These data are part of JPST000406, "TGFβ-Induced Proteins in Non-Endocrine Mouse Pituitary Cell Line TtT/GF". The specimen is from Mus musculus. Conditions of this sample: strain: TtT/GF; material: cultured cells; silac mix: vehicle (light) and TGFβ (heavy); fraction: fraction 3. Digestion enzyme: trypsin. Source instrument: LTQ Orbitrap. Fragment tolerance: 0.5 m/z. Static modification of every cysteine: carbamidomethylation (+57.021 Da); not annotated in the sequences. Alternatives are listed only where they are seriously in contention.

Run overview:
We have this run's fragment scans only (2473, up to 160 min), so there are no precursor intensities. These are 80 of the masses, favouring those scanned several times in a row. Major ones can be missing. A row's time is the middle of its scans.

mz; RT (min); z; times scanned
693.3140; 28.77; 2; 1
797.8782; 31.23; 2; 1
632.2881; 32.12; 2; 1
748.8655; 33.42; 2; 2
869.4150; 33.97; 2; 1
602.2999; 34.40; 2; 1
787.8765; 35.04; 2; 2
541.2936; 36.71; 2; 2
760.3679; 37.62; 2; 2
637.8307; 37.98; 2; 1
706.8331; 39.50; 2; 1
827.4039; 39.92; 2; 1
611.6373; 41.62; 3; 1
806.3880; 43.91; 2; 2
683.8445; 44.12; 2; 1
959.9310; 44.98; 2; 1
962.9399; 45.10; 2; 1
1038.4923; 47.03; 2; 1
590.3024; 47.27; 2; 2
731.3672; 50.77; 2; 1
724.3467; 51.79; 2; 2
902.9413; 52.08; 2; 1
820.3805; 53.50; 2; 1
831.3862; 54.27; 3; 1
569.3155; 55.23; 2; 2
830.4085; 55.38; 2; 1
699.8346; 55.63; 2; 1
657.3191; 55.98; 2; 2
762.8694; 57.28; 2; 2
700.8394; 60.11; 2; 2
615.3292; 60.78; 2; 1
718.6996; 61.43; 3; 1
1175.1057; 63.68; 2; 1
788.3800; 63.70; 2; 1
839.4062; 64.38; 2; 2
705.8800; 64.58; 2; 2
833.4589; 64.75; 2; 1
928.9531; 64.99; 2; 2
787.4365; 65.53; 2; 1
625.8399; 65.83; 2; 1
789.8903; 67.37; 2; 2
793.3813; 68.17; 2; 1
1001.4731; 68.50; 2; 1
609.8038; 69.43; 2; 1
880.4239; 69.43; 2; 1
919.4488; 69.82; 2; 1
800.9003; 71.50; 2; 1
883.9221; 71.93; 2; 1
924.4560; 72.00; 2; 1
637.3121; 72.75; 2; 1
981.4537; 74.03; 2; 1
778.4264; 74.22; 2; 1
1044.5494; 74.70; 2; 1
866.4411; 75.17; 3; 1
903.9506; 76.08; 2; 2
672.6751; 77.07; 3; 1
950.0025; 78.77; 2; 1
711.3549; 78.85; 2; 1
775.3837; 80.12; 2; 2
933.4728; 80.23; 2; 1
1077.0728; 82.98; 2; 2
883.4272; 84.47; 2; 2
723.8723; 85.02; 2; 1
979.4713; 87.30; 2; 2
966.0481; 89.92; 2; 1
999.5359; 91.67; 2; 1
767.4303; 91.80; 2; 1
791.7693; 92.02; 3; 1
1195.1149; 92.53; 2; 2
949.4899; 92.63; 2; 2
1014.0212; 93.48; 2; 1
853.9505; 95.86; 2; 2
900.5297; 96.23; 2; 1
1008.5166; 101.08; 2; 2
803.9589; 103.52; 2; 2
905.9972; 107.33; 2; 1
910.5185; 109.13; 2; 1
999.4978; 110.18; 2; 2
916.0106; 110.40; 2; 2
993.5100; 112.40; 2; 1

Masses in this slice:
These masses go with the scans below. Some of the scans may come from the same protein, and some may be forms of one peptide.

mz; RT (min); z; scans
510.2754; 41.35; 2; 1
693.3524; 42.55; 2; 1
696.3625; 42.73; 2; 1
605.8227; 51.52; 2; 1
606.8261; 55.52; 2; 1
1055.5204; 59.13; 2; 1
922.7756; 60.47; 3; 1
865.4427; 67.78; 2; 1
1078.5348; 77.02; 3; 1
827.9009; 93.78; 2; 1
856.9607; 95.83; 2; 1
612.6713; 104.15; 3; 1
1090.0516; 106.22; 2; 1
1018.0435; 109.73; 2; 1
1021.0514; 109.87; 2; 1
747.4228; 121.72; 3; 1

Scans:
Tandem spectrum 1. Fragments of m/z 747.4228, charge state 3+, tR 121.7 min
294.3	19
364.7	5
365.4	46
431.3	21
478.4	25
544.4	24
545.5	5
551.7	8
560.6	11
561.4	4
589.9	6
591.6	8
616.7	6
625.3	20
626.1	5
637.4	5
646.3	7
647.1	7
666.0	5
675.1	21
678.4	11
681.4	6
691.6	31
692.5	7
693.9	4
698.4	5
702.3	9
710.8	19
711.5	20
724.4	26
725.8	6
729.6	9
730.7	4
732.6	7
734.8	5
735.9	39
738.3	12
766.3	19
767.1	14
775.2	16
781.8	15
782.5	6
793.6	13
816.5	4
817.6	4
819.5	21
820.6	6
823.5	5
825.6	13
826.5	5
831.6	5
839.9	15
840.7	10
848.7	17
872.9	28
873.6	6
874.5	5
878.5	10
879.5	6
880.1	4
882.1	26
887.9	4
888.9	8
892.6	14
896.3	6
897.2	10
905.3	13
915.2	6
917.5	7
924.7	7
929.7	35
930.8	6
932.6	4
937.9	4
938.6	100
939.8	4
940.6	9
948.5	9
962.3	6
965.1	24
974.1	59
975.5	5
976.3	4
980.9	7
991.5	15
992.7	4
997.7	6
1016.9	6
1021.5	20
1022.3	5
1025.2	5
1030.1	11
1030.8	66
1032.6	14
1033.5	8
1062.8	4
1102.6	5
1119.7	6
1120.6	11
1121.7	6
Peak assignments:
* 294.3 = y2
* 365.4 = y3
* 478.4 = y4
* 591.6 = y5
* 678.4 = y6
* 793.6 = y7
* 892.6 = y8
* 1062.8 = y10
* 647.1 = y12(2+)
* 948.5 = b9
* 589.9 = b11(2+)
* 625.3 = b12(2+)
* 675.1 = b13(2+)
* 724.4 = b14(2+)
* 825.6 = b16(2+)
* 882.1 = b17(2+)
* 938.6 = b18(2+)
* 974.1 = b19(2+)
* 1030.8 = b20(2+)
* 929.7 = b18-18(2+)
* 965.1 = b19-18(2+)
Best match: VHAELADVLTEAVVDSILAIR[Label:13C(6)]
Probability correct: 99%
Protein: T-complex protein 1 subunit zeta (Cct6a, P80317)

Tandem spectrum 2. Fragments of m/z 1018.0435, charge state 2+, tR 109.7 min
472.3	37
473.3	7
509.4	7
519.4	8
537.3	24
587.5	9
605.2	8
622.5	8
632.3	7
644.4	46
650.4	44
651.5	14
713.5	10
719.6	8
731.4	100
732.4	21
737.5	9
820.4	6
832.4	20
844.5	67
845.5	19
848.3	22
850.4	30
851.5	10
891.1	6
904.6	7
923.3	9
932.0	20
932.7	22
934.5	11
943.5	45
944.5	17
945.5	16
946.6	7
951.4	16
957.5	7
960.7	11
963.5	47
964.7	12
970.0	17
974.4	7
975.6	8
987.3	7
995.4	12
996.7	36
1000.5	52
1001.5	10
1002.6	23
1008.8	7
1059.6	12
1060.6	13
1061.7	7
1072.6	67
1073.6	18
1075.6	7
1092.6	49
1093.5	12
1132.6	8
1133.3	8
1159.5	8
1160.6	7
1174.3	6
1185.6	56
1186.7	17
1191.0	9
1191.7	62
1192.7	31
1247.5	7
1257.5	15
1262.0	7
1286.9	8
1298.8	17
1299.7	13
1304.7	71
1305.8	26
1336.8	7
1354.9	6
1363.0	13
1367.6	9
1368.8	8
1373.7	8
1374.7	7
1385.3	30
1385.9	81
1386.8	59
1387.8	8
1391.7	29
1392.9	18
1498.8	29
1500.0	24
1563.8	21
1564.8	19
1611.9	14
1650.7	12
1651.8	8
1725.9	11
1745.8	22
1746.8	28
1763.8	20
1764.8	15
Peak assignments:
* 472.3 = y4
* 644.4 = y6
* 731.4 = y7
* 844.5 = y8
* 943.5 = y9
* 1072.6 = y10
* 1185.6 = y11
* 1298.8 = y12
* 1385.9 = y13
* 1498.8 = y14
* 1611.9 = y15
* 1725.9 = y16
* 932.0 = y17(2+)
* 960.7 = y18(2+)
* 537.3 = b5
* 650.4 = b6
* 850.4 = b8
* 963.5 = b9
* 1092.6 = b10
* 1191.7 = b11
* 1304.7 = b12
* 1391.7 = b13
* 1563.8 = b15
* 1650.7 = b16
* 1763.8 = b17
* 632.3 = b6-18
* 832.4 = b8-18
* 1075.6 = b10-17
* 1373.7 = b13-18
* 1746.8 = b17-17
* 509.4 = a5
* 473.3 = y4 isotope
* 651.5 = b6 isotope
* 732.4 = y7 isotope
* 845.5 = y8 isotope
* 851.5 = b8 isotope
* 944.5 = y9 isotope
* 964.7 = b9 isotope
* 1073.6 = y10 isotope
* 1093.5 = b10 isotope
* 1186.7 = y11 isotope
* 1192.7 = b11 isotope
* 1299.7 = y12 isotope
* 1305.8 = b12 isotope
* 1386.8 = y13 isotope
* 1392.9 = b13 isotope
* 1500.0 = y14 isotope
* 1564.8 = b15 isotope
* 1651.8 = b16 isotope
* 1764.8 = b17 isotope
Best match: DGHNLISLLEVLSGDSLPR
Probability correct: 99%
Protein: Plectin (Plec, Q9QXS1)

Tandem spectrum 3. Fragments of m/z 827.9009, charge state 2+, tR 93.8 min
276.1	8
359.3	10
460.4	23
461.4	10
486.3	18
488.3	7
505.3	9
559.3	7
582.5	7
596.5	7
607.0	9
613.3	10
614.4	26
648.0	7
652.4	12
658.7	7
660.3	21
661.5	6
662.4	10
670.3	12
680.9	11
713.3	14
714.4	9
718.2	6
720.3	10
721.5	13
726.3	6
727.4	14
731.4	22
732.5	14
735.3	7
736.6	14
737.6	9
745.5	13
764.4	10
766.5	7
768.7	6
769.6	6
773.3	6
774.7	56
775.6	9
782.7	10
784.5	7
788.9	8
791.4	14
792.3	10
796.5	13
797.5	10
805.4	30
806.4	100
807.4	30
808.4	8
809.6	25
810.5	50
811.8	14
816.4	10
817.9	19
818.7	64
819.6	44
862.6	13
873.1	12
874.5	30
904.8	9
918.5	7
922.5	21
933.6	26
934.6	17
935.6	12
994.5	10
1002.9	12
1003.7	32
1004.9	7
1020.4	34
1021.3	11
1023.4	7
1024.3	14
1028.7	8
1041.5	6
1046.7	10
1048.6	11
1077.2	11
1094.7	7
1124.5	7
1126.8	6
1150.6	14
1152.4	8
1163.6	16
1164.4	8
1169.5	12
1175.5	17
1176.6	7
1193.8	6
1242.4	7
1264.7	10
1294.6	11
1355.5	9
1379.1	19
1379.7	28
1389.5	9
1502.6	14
Peak assignments:
* 486.3 = y3
* 614.4 = y4
* 727.4 = y5
* 874.5 = y6
* 1003.7 = y7
* 1150.6 = y8
* 1264.7 = y9
* 1379.7 = y10
* 276.1 = b2
* 505.3 = b4
* 652.4 = b5
* 1041.5 = b8
* 1169.5 = b9
* 1502.6 = b11
* 596.5 = y4-18
* 488.3 = b4-17
* 764.4 = b6-17
* 1023.4 = b8-18
* 1152.4 = b9-17
* 818.7 = prec-18(2+)
* 1004.9 = y7 isotope
Best match: FQDNFEFIQWFK[Label:13C(6)]
Probability correct: 99%
Protein: Microtubule-associated protein RP/EB family member 3 (Mapre3, Q6PER3)

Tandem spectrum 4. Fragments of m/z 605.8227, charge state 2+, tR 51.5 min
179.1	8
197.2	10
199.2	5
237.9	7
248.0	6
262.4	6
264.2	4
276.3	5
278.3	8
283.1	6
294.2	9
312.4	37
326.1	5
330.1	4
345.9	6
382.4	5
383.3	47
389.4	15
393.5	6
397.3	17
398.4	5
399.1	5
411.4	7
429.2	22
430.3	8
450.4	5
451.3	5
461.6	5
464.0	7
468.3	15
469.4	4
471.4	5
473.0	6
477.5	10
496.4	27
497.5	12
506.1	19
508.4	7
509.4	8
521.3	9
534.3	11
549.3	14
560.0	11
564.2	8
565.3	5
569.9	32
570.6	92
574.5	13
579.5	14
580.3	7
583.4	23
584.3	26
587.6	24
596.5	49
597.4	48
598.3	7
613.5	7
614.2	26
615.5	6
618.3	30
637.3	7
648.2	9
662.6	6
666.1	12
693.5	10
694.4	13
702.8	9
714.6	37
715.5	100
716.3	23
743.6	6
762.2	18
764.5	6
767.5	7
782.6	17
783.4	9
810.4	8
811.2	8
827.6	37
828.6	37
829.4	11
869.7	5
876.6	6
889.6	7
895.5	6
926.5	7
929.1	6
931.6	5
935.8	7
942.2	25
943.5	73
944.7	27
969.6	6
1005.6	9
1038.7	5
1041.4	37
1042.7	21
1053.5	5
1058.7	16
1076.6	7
Peak assignments:
* 429.2 = y3
* 614.2 = y5
* 715.5 = y6
* 828.6 = y7
* 943.5 = y8
* 570.6 = y10(2+)
* 383.3 = b4
* 496.4 = b5
* 782.6 = b8
* 1058.7 = b10
* 264.2 = y2-18
* 926.5 = y8-17
* 579.5 = b6-18
* 764.5 = b8-18
* 430.3 = y3 isotope
* 497.5 = b5 isotope
* 580.3 = b6-18 isotope
* 783.4 = b8 isotope
* 829.4 = y7 isotope
Best match: APVDITGQFEK[Label:13C(6)]
Probability correct: 99%
Protein: Cysteine--tRNA ligase, cytoplasmic (Cars1, Q9ER72)

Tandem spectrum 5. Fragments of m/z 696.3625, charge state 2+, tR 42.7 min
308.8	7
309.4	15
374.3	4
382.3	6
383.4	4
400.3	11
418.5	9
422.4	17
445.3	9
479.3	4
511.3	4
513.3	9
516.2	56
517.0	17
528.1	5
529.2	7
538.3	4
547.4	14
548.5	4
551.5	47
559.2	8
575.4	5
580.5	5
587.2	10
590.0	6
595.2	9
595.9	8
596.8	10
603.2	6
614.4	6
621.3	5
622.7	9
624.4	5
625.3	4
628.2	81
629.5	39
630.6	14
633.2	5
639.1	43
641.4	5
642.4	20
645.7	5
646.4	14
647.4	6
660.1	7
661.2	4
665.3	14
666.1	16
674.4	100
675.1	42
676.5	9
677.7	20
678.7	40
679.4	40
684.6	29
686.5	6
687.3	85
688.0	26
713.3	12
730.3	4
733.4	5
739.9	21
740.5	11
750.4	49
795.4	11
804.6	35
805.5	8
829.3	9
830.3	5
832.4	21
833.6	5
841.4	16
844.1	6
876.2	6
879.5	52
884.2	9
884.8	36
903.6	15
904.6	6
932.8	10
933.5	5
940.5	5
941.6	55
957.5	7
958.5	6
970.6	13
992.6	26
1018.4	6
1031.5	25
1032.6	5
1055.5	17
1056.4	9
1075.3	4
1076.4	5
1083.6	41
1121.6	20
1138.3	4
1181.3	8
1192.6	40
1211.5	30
Peak assignments:
* 422.4 = y3
* 551.5 = y4
* 750.4 = y6
* 879.5 = y7
* 992.6 = y8
* 1121.6 = y9
* 1192.6 = y10
* 400.3 = b4
* 513.3 = b5
* 642.4 = b6
* 713.3 = b7
* 841.4 = b8
* 1083.6 = b10
* 1211.5 = b11
* 733.4 = y6-17
* 382.3 = b4-18
* 624.4 = b6-18
* 1055.5 = a10
* 687.3 = prec-18(2+)
Best match: AQAELEAQELQR[Label:13C(6)]
Probability correct: 99%
Protein: Plectin (Plec, Q9QXS1)

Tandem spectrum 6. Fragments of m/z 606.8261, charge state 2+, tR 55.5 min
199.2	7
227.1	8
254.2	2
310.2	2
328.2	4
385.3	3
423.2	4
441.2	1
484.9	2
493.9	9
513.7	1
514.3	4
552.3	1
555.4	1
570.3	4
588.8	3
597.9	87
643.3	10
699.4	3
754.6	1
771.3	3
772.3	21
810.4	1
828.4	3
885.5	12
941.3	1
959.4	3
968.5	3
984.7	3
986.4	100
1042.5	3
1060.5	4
Peak assignments:
* 254.2 = y2
* 385.3 = y3
* 514.3 = y4
* 643.3 = y5
* 772.3 = y6
* 885.5 = y7
* 986.4 = y8
* 493.9 = y8(2+)
* 227.1 = b2
* 328.2 = b3
* 570.3 = b5
* 699.4 = b6
* 828.4 = b7
* 959.4 = b8
* 1060.5 = b9
* 968.5 = y8-18
* 310.2 = b3-18
* 423.2 = b4-18
* 552.3 = b5-18
* 810.4 = b7-18
* 1042.5 = b9-18
* 199.2 = a2
* 597.9 = prec-18(2+)
Best match: LITLEEEMTK[Label:13C(6)]
Probability correct: 99%
Protein: Protein disulfide-isomerase (P4hb, P09103)

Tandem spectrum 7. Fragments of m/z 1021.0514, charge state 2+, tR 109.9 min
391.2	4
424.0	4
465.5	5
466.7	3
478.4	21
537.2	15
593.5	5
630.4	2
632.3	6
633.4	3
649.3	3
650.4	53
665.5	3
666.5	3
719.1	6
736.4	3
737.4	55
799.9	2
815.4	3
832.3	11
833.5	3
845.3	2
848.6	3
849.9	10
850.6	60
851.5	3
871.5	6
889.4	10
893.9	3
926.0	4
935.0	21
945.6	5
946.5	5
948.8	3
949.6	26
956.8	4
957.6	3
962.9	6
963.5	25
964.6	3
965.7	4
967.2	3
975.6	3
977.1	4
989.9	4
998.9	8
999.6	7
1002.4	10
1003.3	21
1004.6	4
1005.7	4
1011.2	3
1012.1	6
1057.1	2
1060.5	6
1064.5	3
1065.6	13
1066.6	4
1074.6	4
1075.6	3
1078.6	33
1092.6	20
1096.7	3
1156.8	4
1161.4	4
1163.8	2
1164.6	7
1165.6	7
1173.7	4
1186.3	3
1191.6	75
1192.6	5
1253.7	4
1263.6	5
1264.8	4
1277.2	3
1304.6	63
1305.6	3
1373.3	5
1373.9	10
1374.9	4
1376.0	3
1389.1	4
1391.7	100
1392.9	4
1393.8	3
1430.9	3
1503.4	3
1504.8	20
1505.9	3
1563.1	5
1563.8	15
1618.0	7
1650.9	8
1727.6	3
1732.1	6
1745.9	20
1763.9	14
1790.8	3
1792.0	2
Relative to scan 2, the neutral mass is about 6.02 Da heavier. Shared peaks include scan 2's b5, b9, b10, b15, b16 and b17. Shifted by that mass: scan 2's y4 to 478.4, y9 to 949.6, y10 to 1078.6, y12 to 1304.6, y13 to 1391.7.
Peak assignments:
* 391.2 = y3
* 478.4 = y4
* 593.5 = y5
* 949.6 = y9
* 1078.6 = y10
* 1304.6 = y12
* 1391.7 = y13
* 1504.8 = y14
* 1618.0 = y15
* 1732.1 = y16
* 935.0 = y17(2+)
* 424.0 = b4
* 537.2 = b5
* 963.5 = b9
* 1092.6 = b10
* 1563.8 = b15
* 1650.9 = b16
* 1763.9 = b17
* 832.3 = b8-18
* 945.6 = b9-18
* 1074.6 = b10-18
* 1430.9 = b14-18
* 1745.9 = b17-18
* 650.4 = y6 or b6
* 737.4 = y7 or b7
* 850.6 = y8 or b8
* 1191.6 = y11 or b11
* 1373.9 = b13-18 or y13-18
* 964.6 = b9 isotope
* 1305.6 = y12 isotope
* 1392.9 = y13 isotope
* 1505.9 = y14 isotope
Best match: DGHNLISLLEVLSGDSLPR[Label:13C(6)]
Probability correct: 99%
Protein: Plectin (Plec, Q9QXS1)

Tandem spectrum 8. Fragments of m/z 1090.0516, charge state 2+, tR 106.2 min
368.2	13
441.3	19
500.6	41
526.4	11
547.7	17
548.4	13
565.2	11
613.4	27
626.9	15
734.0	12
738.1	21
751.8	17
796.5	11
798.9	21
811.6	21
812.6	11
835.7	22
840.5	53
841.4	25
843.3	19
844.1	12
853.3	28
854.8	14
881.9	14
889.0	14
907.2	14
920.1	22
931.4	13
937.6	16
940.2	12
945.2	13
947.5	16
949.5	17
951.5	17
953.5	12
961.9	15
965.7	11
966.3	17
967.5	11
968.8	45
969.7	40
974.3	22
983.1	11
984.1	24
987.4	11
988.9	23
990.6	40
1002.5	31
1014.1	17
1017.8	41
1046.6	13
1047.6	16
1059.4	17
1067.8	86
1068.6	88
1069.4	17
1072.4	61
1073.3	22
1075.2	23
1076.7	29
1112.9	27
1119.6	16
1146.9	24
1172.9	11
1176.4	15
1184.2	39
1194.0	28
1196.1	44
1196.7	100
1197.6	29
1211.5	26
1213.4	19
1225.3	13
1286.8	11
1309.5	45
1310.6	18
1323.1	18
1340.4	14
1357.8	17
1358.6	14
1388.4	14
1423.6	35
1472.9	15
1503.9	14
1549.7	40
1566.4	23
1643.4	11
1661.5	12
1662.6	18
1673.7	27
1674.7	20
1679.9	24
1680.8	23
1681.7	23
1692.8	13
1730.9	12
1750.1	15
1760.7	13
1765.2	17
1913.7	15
Peak assignments:
* 500.6 = y4
* 613.4 = y5
* 840.5 = y7
* 968.8 = y8
* 1067.8 = y9
* 1196.7 = y10
* 1309.5 = y11
* 1423.6 = y12
* 1211.5 = b11
* 1679.9 = b15
* 951.5 = y8-17
* 853.3 = b8-17
* 966.3 = b9-17
* 1549.7 = b14-17
* 565.2 = a6
* 841.4 = y7 isotope
* 967.5 = b9-17 isotope
* 1197.6 = y10 isotope
* 1310.6 = y11 isotope
* 1680.8 = b15 isotope
Best match: TMADSSYNLEVQNILSFLK[Label:13C(6)]
Probability correct: 99%
Protein: Fermitin family homolog 2 (Fermt2, Q8CIB5)

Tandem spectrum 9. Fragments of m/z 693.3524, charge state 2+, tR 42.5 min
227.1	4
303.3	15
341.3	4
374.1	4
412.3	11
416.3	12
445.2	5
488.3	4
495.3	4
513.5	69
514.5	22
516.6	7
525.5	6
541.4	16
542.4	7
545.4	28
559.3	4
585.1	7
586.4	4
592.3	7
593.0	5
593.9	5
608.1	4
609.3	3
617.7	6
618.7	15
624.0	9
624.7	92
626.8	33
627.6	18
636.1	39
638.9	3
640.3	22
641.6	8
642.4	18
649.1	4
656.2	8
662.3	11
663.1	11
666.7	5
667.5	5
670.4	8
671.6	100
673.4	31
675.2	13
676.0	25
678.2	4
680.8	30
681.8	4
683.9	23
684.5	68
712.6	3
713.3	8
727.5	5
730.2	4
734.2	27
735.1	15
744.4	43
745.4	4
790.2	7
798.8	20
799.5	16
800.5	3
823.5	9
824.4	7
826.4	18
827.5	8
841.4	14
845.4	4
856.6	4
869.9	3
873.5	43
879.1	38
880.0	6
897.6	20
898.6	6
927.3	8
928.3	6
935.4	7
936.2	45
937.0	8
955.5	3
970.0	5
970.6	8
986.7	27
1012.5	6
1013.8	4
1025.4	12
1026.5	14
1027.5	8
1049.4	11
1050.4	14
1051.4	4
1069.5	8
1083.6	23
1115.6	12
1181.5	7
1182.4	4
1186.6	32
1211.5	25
Relative to scan 5, the neutral mass is about 6.02 Da lighter. The peaks in common include that scan's b5, b6, b7, b8, b10 and b11. Moved by the same mass: scan 5's y3 to 416.3, y4 to 545.4, y6 to 744.4, y7 to 873.5, y8 to 986.7.
Peak assignments:
* 303.3 = y2
* 416.3 = y3
* 545.4 = y4
* 673.4 = y5
* 744.4 = y6
* 873.5 = y7
* 986.7 = y8
* 1115.6 = y9
* 1186.6 = y10
* 513.5 = b5
* 642.4 = b6
* 713.3 = b7
* 841.4 = b8
* 970.6 = b9
* 1083.6 = b10
* 1211.5 = b11
* 727.5 = y6-17
* 495.3 = b5-18
* 823.5 = b8-18
* 684.5 = prec-18(2+)
* 514.5 = b5 isotope
* 745.4 = y6 isotope
Best match: AQAELEAQELQR
Probability correct: 99%
Protein: Plectin (Plec, Q9QXS1)

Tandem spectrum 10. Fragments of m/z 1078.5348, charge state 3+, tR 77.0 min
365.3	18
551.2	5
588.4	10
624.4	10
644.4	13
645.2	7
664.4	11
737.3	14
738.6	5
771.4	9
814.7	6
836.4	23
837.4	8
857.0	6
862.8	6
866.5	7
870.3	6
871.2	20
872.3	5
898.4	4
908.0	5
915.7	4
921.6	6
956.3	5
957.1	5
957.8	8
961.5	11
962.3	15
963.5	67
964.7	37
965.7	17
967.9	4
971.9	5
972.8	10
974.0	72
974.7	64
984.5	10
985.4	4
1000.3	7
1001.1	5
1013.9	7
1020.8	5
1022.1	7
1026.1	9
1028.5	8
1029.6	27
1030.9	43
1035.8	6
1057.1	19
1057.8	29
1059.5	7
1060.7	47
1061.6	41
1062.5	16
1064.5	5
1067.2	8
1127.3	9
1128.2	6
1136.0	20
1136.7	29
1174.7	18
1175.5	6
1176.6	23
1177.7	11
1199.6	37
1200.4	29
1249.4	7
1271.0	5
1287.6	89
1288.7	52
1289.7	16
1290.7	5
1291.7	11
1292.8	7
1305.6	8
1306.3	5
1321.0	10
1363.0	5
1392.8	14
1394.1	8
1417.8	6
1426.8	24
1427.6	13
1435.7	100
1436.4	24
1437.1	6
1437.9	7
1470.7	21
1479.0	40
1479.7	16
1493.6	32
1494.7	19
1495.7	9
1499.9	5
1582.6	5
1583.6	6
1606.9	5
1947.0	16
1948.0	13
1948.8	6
Peak assignments:
* 365.3 = y3
* 737.3 = y6
* 866.5 = y7
* 963.5 = y8
* 1176.6 = y10
* 1291.7 = y11
* 1392.8 = y12
* 1493.6 = y13
* 1606.9 = y14
* 1947.0 = y17
* 974.0 = y17(2+)
* 1030.9 = y18(2+)
* 1199.6 = y21(2+)
* 1305.6 = y23(2+)
* 1363.0 = y24(2+)
* 624.4 = b5
* 836.4 = b7
* 1174.7 = b10
* 1287.6 = b11
* 644.4 = b11(2+)
* 1499.9 = b13
* 814.7 = b14(2+)
* 871.2 = b15(2+)
* 921.6 = b16(2+)
* 971.9 = b17(2+)
* 1029.6 = b18(2+)
* 1136.0 = b20(2+)
* 1249.4 = b22(2+)
* 1435.7 = b25(2+)
* 1479.0 = b26(2+)
* 1059.5 = y9-18
* 837.4 = b7 isotope
* 964.7 = y8 isotope
* 1175.5 = b10 isotope
* 1177.7 = y10 isotope
* 1288.7 = b11 isotope
* 1292.8 = y11 isotope
* 1494.7 = y13 isotope
* 1948.0 = y17 isotope
Best match: MQHLNPDPQLIPDQITTDVNPECLVSPR[Label:13C(6)]
Probability correct: 99%
Protein: Fermitin family homolog 2 (Fermt2, Q8CIB5)

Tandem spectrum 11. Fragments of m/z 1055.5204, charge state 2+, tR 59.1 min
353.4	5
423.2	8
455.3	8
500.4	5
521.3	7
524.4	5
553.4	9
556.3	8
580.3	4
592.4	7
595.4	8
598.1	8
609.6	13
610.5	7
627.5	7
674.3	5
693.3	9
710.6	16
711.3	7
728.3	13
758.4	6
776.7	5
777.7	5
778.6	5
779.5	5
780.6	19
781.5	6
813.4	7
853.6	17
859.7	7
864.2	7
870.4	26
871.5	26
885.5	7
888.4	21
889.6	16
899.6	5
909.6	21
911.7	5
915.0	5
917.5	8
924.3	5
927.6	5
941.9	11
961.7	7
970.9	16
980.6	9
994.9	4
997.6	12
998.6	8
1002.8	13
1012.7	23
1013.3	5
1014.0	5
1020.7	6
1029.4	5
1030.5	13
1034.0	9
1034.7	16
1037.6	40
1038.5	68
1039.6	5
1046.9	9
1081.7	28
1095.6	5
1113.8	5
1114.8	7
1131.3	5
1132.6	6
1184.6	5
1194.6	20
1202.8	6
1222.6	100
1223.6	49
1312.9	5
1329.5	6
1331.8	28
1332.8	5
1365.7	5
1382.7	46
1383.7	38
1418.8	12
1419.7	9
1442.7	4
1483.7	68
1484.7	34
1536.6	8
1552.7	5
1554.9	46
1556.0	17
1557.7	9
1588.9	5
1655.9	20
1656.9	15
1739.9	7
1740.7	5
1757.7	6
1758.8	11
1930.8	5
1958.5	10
Peak assignments:
* 353.4 = y3
* 553.4 = y5
* 997.6 = y9
* 1222.6 = y11
* 1382.7 = y12
* 1483.7 = y13
* 1554.9 = y14
* 1655.9 = y15
* 941.9 = y17(2+)
* 455.3 = b5
* 556.3 = b6
* 728.3 = b8
* 888.4 = b9
* 1329.5 = b13
* 1442.7 = b14
* 1557.7 = b15
* 1757.7 = b17
* 1365.7 = y12-17
* 711.3 = b8-17
* 870.4 = b9-18
* 871.5 = b9-17
* 1095.6 = b11-18
* 1739.9 = b17-18
* 1223.6 = y11 isotope
* 1383.7 = y12 isotope
* 1484.7 = y13 isotope
* 1556.0 = y14 isotope
* 1656.9 = y15 isotope
Best match: GGINLTATCPQSELDAETVK[Label:13C(6)]
Probability correct: 99%
Protein: Developmentally-regulated GTP-binding protein 1 (Drg1, P32233)

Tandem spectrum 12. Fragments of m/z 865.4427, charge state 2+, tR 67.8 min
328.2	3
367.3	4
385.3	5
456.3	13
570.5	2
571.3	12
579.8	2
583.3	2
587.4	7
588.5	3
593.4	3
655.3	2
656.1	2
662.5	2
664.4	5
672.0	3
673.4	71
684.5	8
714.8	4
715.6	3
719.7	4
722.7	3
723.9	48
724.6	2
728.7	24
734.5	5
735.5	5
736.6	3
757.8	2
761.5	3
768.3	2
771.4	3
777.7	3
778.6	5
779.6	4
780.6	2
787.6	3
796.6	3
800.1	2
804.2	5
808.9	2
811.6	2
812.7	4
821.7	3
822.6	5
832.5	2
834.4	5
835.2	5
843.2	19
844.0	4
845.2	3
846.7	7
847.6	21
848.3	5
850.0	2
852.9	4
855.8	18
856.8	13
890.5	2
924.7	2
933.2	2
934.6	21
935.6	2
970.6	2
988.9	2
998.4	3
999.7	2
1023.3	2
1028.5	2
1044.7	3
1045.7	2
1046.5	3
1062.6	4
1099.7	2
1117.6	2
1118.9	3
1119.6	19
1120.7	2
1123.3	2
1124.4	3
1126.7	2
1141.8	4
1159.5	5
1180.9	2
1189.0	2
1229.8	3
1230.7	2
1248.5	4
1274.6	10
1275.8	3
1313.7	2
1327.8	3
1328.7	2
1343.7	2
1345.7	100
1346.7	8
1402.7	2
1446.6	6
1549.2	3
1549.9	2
Peak assignments:
* 328.2 = y2
* 456.3 = y3
* 571.3 = y4
* 684.5 = y5
* 847.6 = y6
* 934.6 = y7
* 1062.6 = y8
* 1119.6 = y9
* 1248.5 = y10
* 1345.7 = y11
* 673.4 = y11(2+)
* 1446.6 = y12
* 723.9 = y12(2+)
* 385.3 = b4
* 796.6 = b8
* 1046.5 = b10
* 1274.6 = b12
* 1402.7 = b13
* 1549.9 = b14
* 1044.7 = y8-18
* 1327.8 = y11-18
* 367.3 = b4-18
* 593.4 = b6-18
* 1028.5 = b10-18
* 1141.8 = b11-18
* 935.6 = y7 isotope
* 1045.7 = y8-18 isotope
* 1120.7 = y9 isotope
* 1275.8 = b12 isotope
* 1346.7 = y11 isotope
Best match: LGITPEGQSYLDQFR[Label:13C(6)]
Probability correct: 99%
Protein: WASH complex subunit 4 (Washc4, Q3UMB9)

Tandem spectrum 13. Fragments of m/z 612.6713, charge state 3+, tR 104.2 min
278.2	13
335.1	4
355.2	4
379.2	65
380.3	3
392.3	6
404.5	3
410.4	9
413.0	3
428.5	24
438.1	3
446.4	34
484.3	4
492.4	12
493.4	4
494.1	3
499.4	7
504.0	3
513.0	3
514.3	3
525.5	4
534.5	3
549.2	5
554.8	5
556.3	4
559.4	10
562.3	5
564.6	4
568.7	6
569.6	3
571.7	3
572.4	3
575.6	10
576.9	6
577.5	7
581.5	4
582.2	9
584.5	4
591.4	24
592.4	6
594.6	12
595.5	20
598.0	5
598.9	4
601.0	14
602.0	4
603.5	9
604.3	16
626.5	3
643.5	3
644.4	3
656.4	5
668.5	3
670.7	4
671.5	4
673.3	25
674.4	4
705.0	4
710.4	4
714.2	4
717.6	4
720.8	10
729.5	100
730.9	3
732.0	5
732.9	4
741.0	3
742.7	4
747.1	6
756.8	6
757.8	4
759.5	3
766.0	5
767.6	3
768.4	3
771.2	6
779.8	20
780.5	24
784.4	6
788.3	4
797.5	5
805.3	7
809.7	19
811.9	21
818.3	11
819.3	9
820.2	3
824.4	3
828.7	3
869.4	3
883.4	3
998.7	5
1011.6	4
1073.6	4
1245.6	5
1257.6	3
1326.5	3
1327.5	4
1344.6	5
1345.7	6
Peak assignments:
* 278.2 = y2
* 379.2 = y3
* 492.4 = y4
* 591.4 = y5
* 582.2 = y10(2+)
* 818.3 = y15(2+)
* 575.6 = b6
* 1245.6 = b12
* 673.3 = b13(2+)
* 729.5 = b14(2+)
* 779.8 = b15(2+)
* 809.7 = y15-18(2+)
* 380.3 = y3 isotope
* 493.4 = y4 isotope
* 592.4 = y5 isotope
Best match: TVSSEAVSLLEEVITPR[Label:13C(6)]
Probability correct: 99%
Protein: RNA cytidine acetyltransferase (Nat10, Q8K224)

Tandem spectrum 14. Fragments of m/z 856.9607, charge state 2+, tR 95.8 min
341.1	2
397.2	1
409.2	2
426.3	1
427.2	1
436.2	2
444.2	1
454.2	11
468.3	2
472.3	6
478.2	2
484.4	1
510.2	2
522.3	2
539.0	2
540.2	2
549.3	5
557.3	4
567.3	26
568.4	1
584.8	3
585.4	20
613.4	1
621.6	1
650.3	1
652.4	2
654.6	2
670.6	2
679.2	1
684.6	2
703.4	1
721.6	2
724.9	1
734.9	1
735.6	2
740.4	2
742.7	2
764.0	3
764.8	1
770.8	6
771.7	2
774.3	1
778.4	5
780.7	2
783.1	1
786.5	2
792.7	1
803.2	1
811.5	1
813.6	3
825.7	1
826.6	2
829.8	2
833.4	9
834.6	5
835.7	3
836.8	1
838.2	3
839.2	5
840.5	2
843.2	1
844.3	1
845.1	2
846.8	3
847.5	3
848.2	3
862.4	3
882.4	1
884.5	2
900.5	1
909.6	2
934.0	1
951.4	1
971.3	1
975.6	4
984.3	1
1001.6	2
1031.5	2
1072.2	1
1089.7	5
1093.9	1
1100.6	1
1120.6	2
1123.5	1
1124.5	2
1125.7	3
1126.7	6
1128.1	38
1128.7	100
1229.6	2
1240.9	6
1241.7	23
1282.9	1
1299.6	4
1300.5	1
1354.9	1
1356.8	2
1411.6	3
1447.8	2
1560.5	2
Peak assignments:
* 813.6 = y7
* 884.5 = y8
* 1031.5 = y9
* 1128.7 = y10
* 1241.7 = y11
* 472.3 = b5
* 585.4 = b6
* 1229.6 = b12
* 1447.8 = b14
* 454.2 = b5-18
* 567.3 = b6-18
* 848.2 = prec-18(2+)
* 568.4 = b6-18 isotope
Best match: TAEGLLPFAEAEAFLK[Label:13C(6)]
Probability correct: 99%
Protein: MAP7 domain-containing protein 1 (Map7d1, A2AJI0)

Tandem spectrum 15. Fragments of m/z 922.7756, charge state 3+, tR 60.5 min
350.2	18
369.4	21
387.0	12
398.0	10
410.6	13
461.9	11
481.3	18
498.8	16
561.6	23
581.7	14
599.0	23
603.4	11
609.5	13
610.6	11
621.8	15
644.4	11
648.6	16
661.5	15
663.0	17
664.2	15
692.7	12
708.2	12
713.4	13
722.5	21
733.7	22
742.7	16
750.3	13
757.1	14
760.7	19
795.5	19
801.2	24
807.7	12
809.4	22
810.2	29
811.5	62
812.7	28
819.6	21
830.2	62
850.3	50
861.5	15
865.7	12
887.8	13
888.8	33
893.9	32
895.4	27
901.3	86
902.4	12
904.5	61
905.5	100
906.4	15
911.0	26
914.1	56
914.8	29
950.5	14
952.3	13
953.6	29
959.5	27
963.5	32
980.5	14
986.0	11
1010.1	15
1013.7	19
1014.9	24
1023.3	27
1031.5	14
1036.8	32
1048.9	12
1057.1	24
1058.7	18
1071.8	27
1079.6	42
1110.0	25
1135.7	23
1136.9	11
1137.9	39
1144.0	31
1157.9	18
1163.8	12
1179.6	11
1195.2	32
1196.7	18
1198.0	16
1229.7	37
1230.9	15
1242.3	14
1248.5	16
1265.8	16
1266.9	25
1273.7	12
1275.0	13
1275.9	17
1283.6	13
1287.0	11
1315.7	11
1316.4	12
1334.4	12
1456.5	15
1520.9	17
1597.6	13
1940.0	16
Peak assignments:
* 481.3 = y4
* 609.5 = y5
* 722.5 = y6
* 963.5 = y8
* 1248.5 = y11
* 819.6 = y14(2+)
* 952.3 = y16(2+)
* 1058.7 = y18(2+)
* 1137.9 = y20(2+)
* 1275.0 = y22(2+)
* 750.3 = b7
* 1023.3 = b18(2+)
* 1079.6 = b19(2+)
* 1144.0 = b20(2+)
* 1229.7 = b22(2+)
* 850.3 = y7 or y22(3+)
* 893.9 = b16-18(2+) or b16-17(2+)
Best match: FACNGTVIEHPEYGEVIQLQGDQR[Label:13C(6)]
Probability correct: 99%
Protein: Eukaryotic translation initiation factor 1b (Eif1b, Q9CXU9) (or a close relative)

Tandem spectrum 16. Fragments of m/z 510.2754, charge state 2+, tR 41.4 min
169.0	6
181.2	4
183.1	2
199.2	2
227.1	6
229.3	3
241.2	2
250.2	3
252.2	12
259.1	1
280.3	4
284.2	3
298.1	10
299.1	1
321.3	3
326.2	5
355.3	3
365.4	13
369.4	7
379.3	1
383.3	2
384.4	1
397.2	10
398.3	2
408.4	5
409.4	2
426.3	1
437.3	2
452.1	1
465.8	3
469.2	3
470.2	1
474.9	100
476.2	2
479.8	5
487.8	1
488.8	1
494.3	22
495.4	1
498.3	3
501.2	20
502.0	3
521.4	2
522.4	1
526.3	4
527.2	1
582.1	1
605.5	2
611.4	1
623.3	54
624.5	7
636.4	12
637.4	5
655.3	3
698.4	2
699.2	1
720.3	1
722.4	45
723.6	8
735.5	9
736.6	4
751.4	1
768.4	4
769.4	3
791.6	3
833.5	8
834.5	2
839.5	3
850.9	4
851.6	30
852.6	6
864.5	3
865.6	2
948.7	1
Peak assignments:
* 397.2 = y3
* 494.3 = y4
* 833.5 = y7
* 526.3 = b5
* 623.3 = b6
* 169.0 = b2-18
* 501.2 = prec-18(2+)
* 398.3 = y3 isotope
* 495.4 = y4 isotope
* 527.2 = b5 isotope
* 624.5 = b6 isotope
* 834.5 = y7 isotope
Best match: GEPELPIHK
Probability correct: 85%
Alternative assignments: other 15%
Protein: Heat shock transcription factor, Y-linked 2 (Hsfy2, Q80Y37)

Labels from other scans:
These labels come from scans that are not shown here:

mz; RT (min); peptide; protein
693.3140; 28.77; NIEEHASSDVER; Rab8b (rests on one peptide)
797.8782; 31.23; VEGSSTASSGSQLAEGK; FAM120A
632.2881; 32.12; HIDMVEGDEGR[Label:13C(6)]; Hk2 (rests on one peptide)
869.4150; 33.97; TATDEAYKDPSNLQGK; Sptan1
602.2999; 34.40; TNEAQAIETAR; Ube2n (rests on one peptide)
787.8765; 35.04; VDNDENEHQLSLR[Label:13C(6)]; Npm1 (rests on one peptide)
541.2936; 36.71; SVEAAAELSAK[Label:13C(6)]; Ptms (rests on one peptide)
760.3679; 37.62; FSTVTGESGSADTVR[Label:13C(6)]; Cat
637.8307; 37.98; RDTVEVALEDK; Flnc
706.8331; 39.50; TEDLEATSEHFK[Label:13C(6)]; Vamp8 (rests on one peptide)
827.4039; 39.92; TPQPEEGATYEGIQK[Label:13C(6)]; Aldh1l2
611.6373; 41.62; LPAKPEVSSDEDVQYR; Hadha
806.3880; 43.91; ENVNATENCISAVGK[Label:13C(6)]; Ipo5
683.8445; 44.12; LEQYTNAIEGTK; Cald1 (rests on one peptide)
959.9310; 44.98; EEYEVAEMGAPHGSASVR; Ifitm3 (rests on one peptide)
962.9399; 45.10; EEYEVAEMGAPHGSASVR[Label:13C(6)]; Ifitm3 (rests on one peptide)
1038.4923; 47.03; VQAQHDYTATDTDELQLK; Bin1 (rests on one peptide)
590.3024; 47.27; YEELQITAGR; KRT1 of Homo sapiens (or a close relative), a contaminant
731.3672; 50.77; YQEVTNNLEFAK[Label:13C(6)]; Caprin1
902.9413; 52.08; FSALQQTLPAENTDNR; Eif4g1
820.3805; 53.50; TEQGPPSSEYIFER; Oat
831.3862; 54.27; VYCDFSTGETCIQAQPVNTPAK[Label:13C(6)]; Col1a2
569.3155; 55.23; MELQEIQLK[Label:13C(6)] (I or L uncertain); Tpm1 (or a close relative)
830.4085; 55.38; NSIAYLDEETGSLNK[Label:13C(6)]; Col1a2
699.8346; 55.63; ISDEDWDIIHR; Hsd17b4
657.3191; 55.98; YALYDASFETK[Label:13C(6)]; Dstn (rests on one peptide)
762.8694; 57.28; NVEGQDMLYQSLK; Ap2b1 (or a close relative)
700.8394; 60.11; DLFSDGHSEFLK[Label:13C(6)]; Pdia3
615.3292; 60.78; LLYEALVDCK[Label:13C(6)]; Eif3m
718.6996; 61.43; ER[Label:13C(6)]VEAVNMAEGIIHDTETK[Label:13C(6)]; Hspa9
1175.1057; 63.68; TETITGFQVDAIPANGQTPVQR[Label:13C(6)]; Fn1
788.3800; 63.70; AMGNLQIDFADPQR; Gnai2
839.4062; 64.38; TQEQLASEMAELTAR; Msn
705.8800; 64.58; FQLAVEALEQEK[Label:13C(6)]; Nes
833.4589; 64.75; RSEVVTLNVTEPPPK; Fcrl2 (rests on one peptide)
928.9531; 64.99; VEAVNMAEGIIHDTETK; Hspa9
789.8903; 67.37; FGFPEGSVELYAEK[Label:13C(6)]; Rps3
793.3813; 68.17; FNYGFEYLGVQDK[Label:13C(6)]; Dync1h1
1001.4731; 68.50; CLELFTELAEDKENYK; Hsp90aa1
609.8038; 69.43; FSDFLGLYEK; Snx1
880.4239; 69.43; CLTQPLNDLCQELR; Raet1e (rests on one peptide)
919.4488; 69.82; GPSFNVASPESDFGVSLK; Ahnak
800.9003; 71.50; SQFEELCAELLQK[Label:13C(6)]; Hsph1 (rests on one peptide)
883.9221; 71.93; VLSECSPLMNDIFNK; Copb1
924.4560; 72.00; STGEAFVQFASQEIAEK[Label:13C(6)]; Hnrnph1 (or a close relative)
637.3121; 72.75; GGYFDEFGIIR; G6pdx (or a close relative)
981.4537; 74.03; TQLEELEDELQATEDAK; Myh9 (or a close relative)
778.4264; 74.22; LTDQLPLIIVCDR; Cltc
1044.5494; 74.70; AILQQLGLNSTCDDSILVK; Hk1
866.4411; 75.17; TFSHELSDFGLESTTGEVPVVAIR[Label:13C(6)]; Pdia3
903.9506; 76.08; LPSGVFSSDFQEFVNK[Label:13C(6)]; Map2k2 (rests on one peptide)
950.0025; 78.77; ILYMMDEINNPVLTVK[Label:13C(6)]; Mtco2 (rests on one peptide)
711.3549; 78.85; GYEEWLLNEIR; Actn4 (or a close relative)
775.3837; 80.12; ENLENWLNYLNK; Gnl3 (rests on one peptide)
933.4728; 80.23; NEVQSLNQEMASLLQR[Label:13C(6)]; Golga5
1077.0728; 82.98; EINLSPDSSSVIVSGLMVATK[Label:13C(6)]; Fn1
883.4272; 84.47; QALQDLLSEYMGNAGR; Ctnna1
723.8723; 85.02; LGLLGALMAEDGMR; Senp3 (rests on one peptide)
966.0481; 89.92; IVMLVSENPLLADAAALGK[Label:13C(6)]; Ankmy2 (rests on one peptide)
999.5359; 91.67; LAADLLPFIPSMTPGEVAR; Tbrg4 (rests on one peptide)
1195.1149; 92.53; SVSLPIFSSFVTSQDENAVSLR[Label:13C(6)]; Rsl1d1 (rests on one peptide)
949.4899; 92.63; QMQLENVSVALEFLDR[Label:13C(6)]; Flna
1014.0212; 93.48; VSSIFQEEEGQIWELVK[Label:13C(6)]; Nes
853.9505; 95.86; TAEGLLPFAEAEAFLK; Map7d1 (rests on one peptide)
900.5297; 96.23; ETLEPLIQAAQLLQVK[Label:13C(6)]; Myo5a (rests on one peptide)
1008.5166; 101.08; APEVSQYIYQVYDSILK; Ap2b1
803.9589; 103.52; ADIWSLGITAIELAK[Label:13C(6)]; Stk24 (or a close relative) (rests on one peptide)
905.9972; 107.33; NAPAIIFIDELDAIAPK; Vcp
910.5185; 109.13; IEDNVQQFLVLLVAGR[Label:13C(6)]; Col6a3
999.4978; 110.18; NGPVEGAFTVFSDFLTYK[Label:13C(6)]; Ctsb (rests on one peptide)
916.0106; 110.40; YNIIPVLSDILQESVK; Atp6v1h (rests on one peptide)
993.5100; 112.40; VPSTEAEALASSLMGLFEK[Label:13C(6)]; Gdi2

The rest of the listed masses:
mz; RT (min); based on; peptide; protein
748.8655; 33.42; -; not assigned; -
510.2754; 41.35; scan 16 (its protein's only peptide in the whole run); GEPELPIHK; Hsfy2 (rests on one peptide)
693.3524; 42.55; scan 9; AQAELEAQELQR; Plec
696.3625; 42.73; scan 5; AQAELEAQELQR[Label:13C(6)]; Plec
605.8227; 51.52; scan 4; APVDITGQFEK[Label:13C(6)]; Cars1
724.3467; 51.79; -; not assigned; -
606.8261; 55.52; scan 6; LITLEEEMTK[Label:13C(6)]; P4hb
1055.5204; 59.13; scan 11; GGINLTATCPQSELDAETVK[Label:13C(6)]; Drg1
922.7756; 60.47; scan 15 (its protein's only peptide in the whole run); FACNGTVIEHPEYGEVIQLQGDQR[Label:13C(6)]; Eif1b (or a close relative) (rests on one peptide)
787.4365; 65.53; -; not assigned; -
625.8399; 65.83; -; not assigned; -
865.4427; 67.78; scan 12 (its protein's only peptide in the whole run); LGITPEGQSYLDQFR[Label:13C(6)]; Washc4 (rests on one peptide)
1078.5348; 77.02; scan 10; MQHLNPDPQLIPDQITTDVNPECLVSPR[Label:13C(6)]; Fermt2
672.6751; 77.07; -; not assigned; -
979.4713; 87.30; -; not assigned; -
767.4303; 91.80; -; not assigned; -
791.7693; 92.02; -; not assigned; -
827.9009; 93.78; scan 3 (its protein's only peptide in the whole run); FQDNFEFIQWFK[Label:13C(6)]; Mapre3 (rests on one peptide)
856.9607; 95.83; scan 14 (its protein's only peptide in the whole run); TAEGLLPFAEAEAFLK[Label:13C(6)]; Map7d1 (rests on one peptide)
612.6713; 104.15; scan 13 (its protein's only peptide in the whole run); TVSSEAVSLLEEVITPR[Label:13C(6)]; Nat10 (rests on one peptide)
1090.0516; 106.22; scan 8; TMADSSYNLEVQNILSFLK[Label:13C(6)]; Fermt2
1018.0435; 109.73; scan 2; DGHNLISLLEVLSGDSLPR; Plec
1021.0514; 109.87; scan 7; DGHNLISLLEVLSGDSLPR[Label:13C(6)]; Plec
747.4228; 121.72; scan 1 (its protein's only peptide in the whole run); VHAELADVLTEAVVDSILAIR[Label:13C(6)]; Cct6a (rests on one peptide)

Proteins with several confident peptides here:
- Scans 2, 5, 7 and 9: 2 peptides of Plectin (Plec, Q9QXS1). These scans cover residues 220-238 and 1529-1540 of its 4691 residues.
- Scans 8 and 10: 2 peptides of Fermitin family homolog 2 (Fermt2, Q8CIB5). These scans cover residues 479-525 of its 680 residues.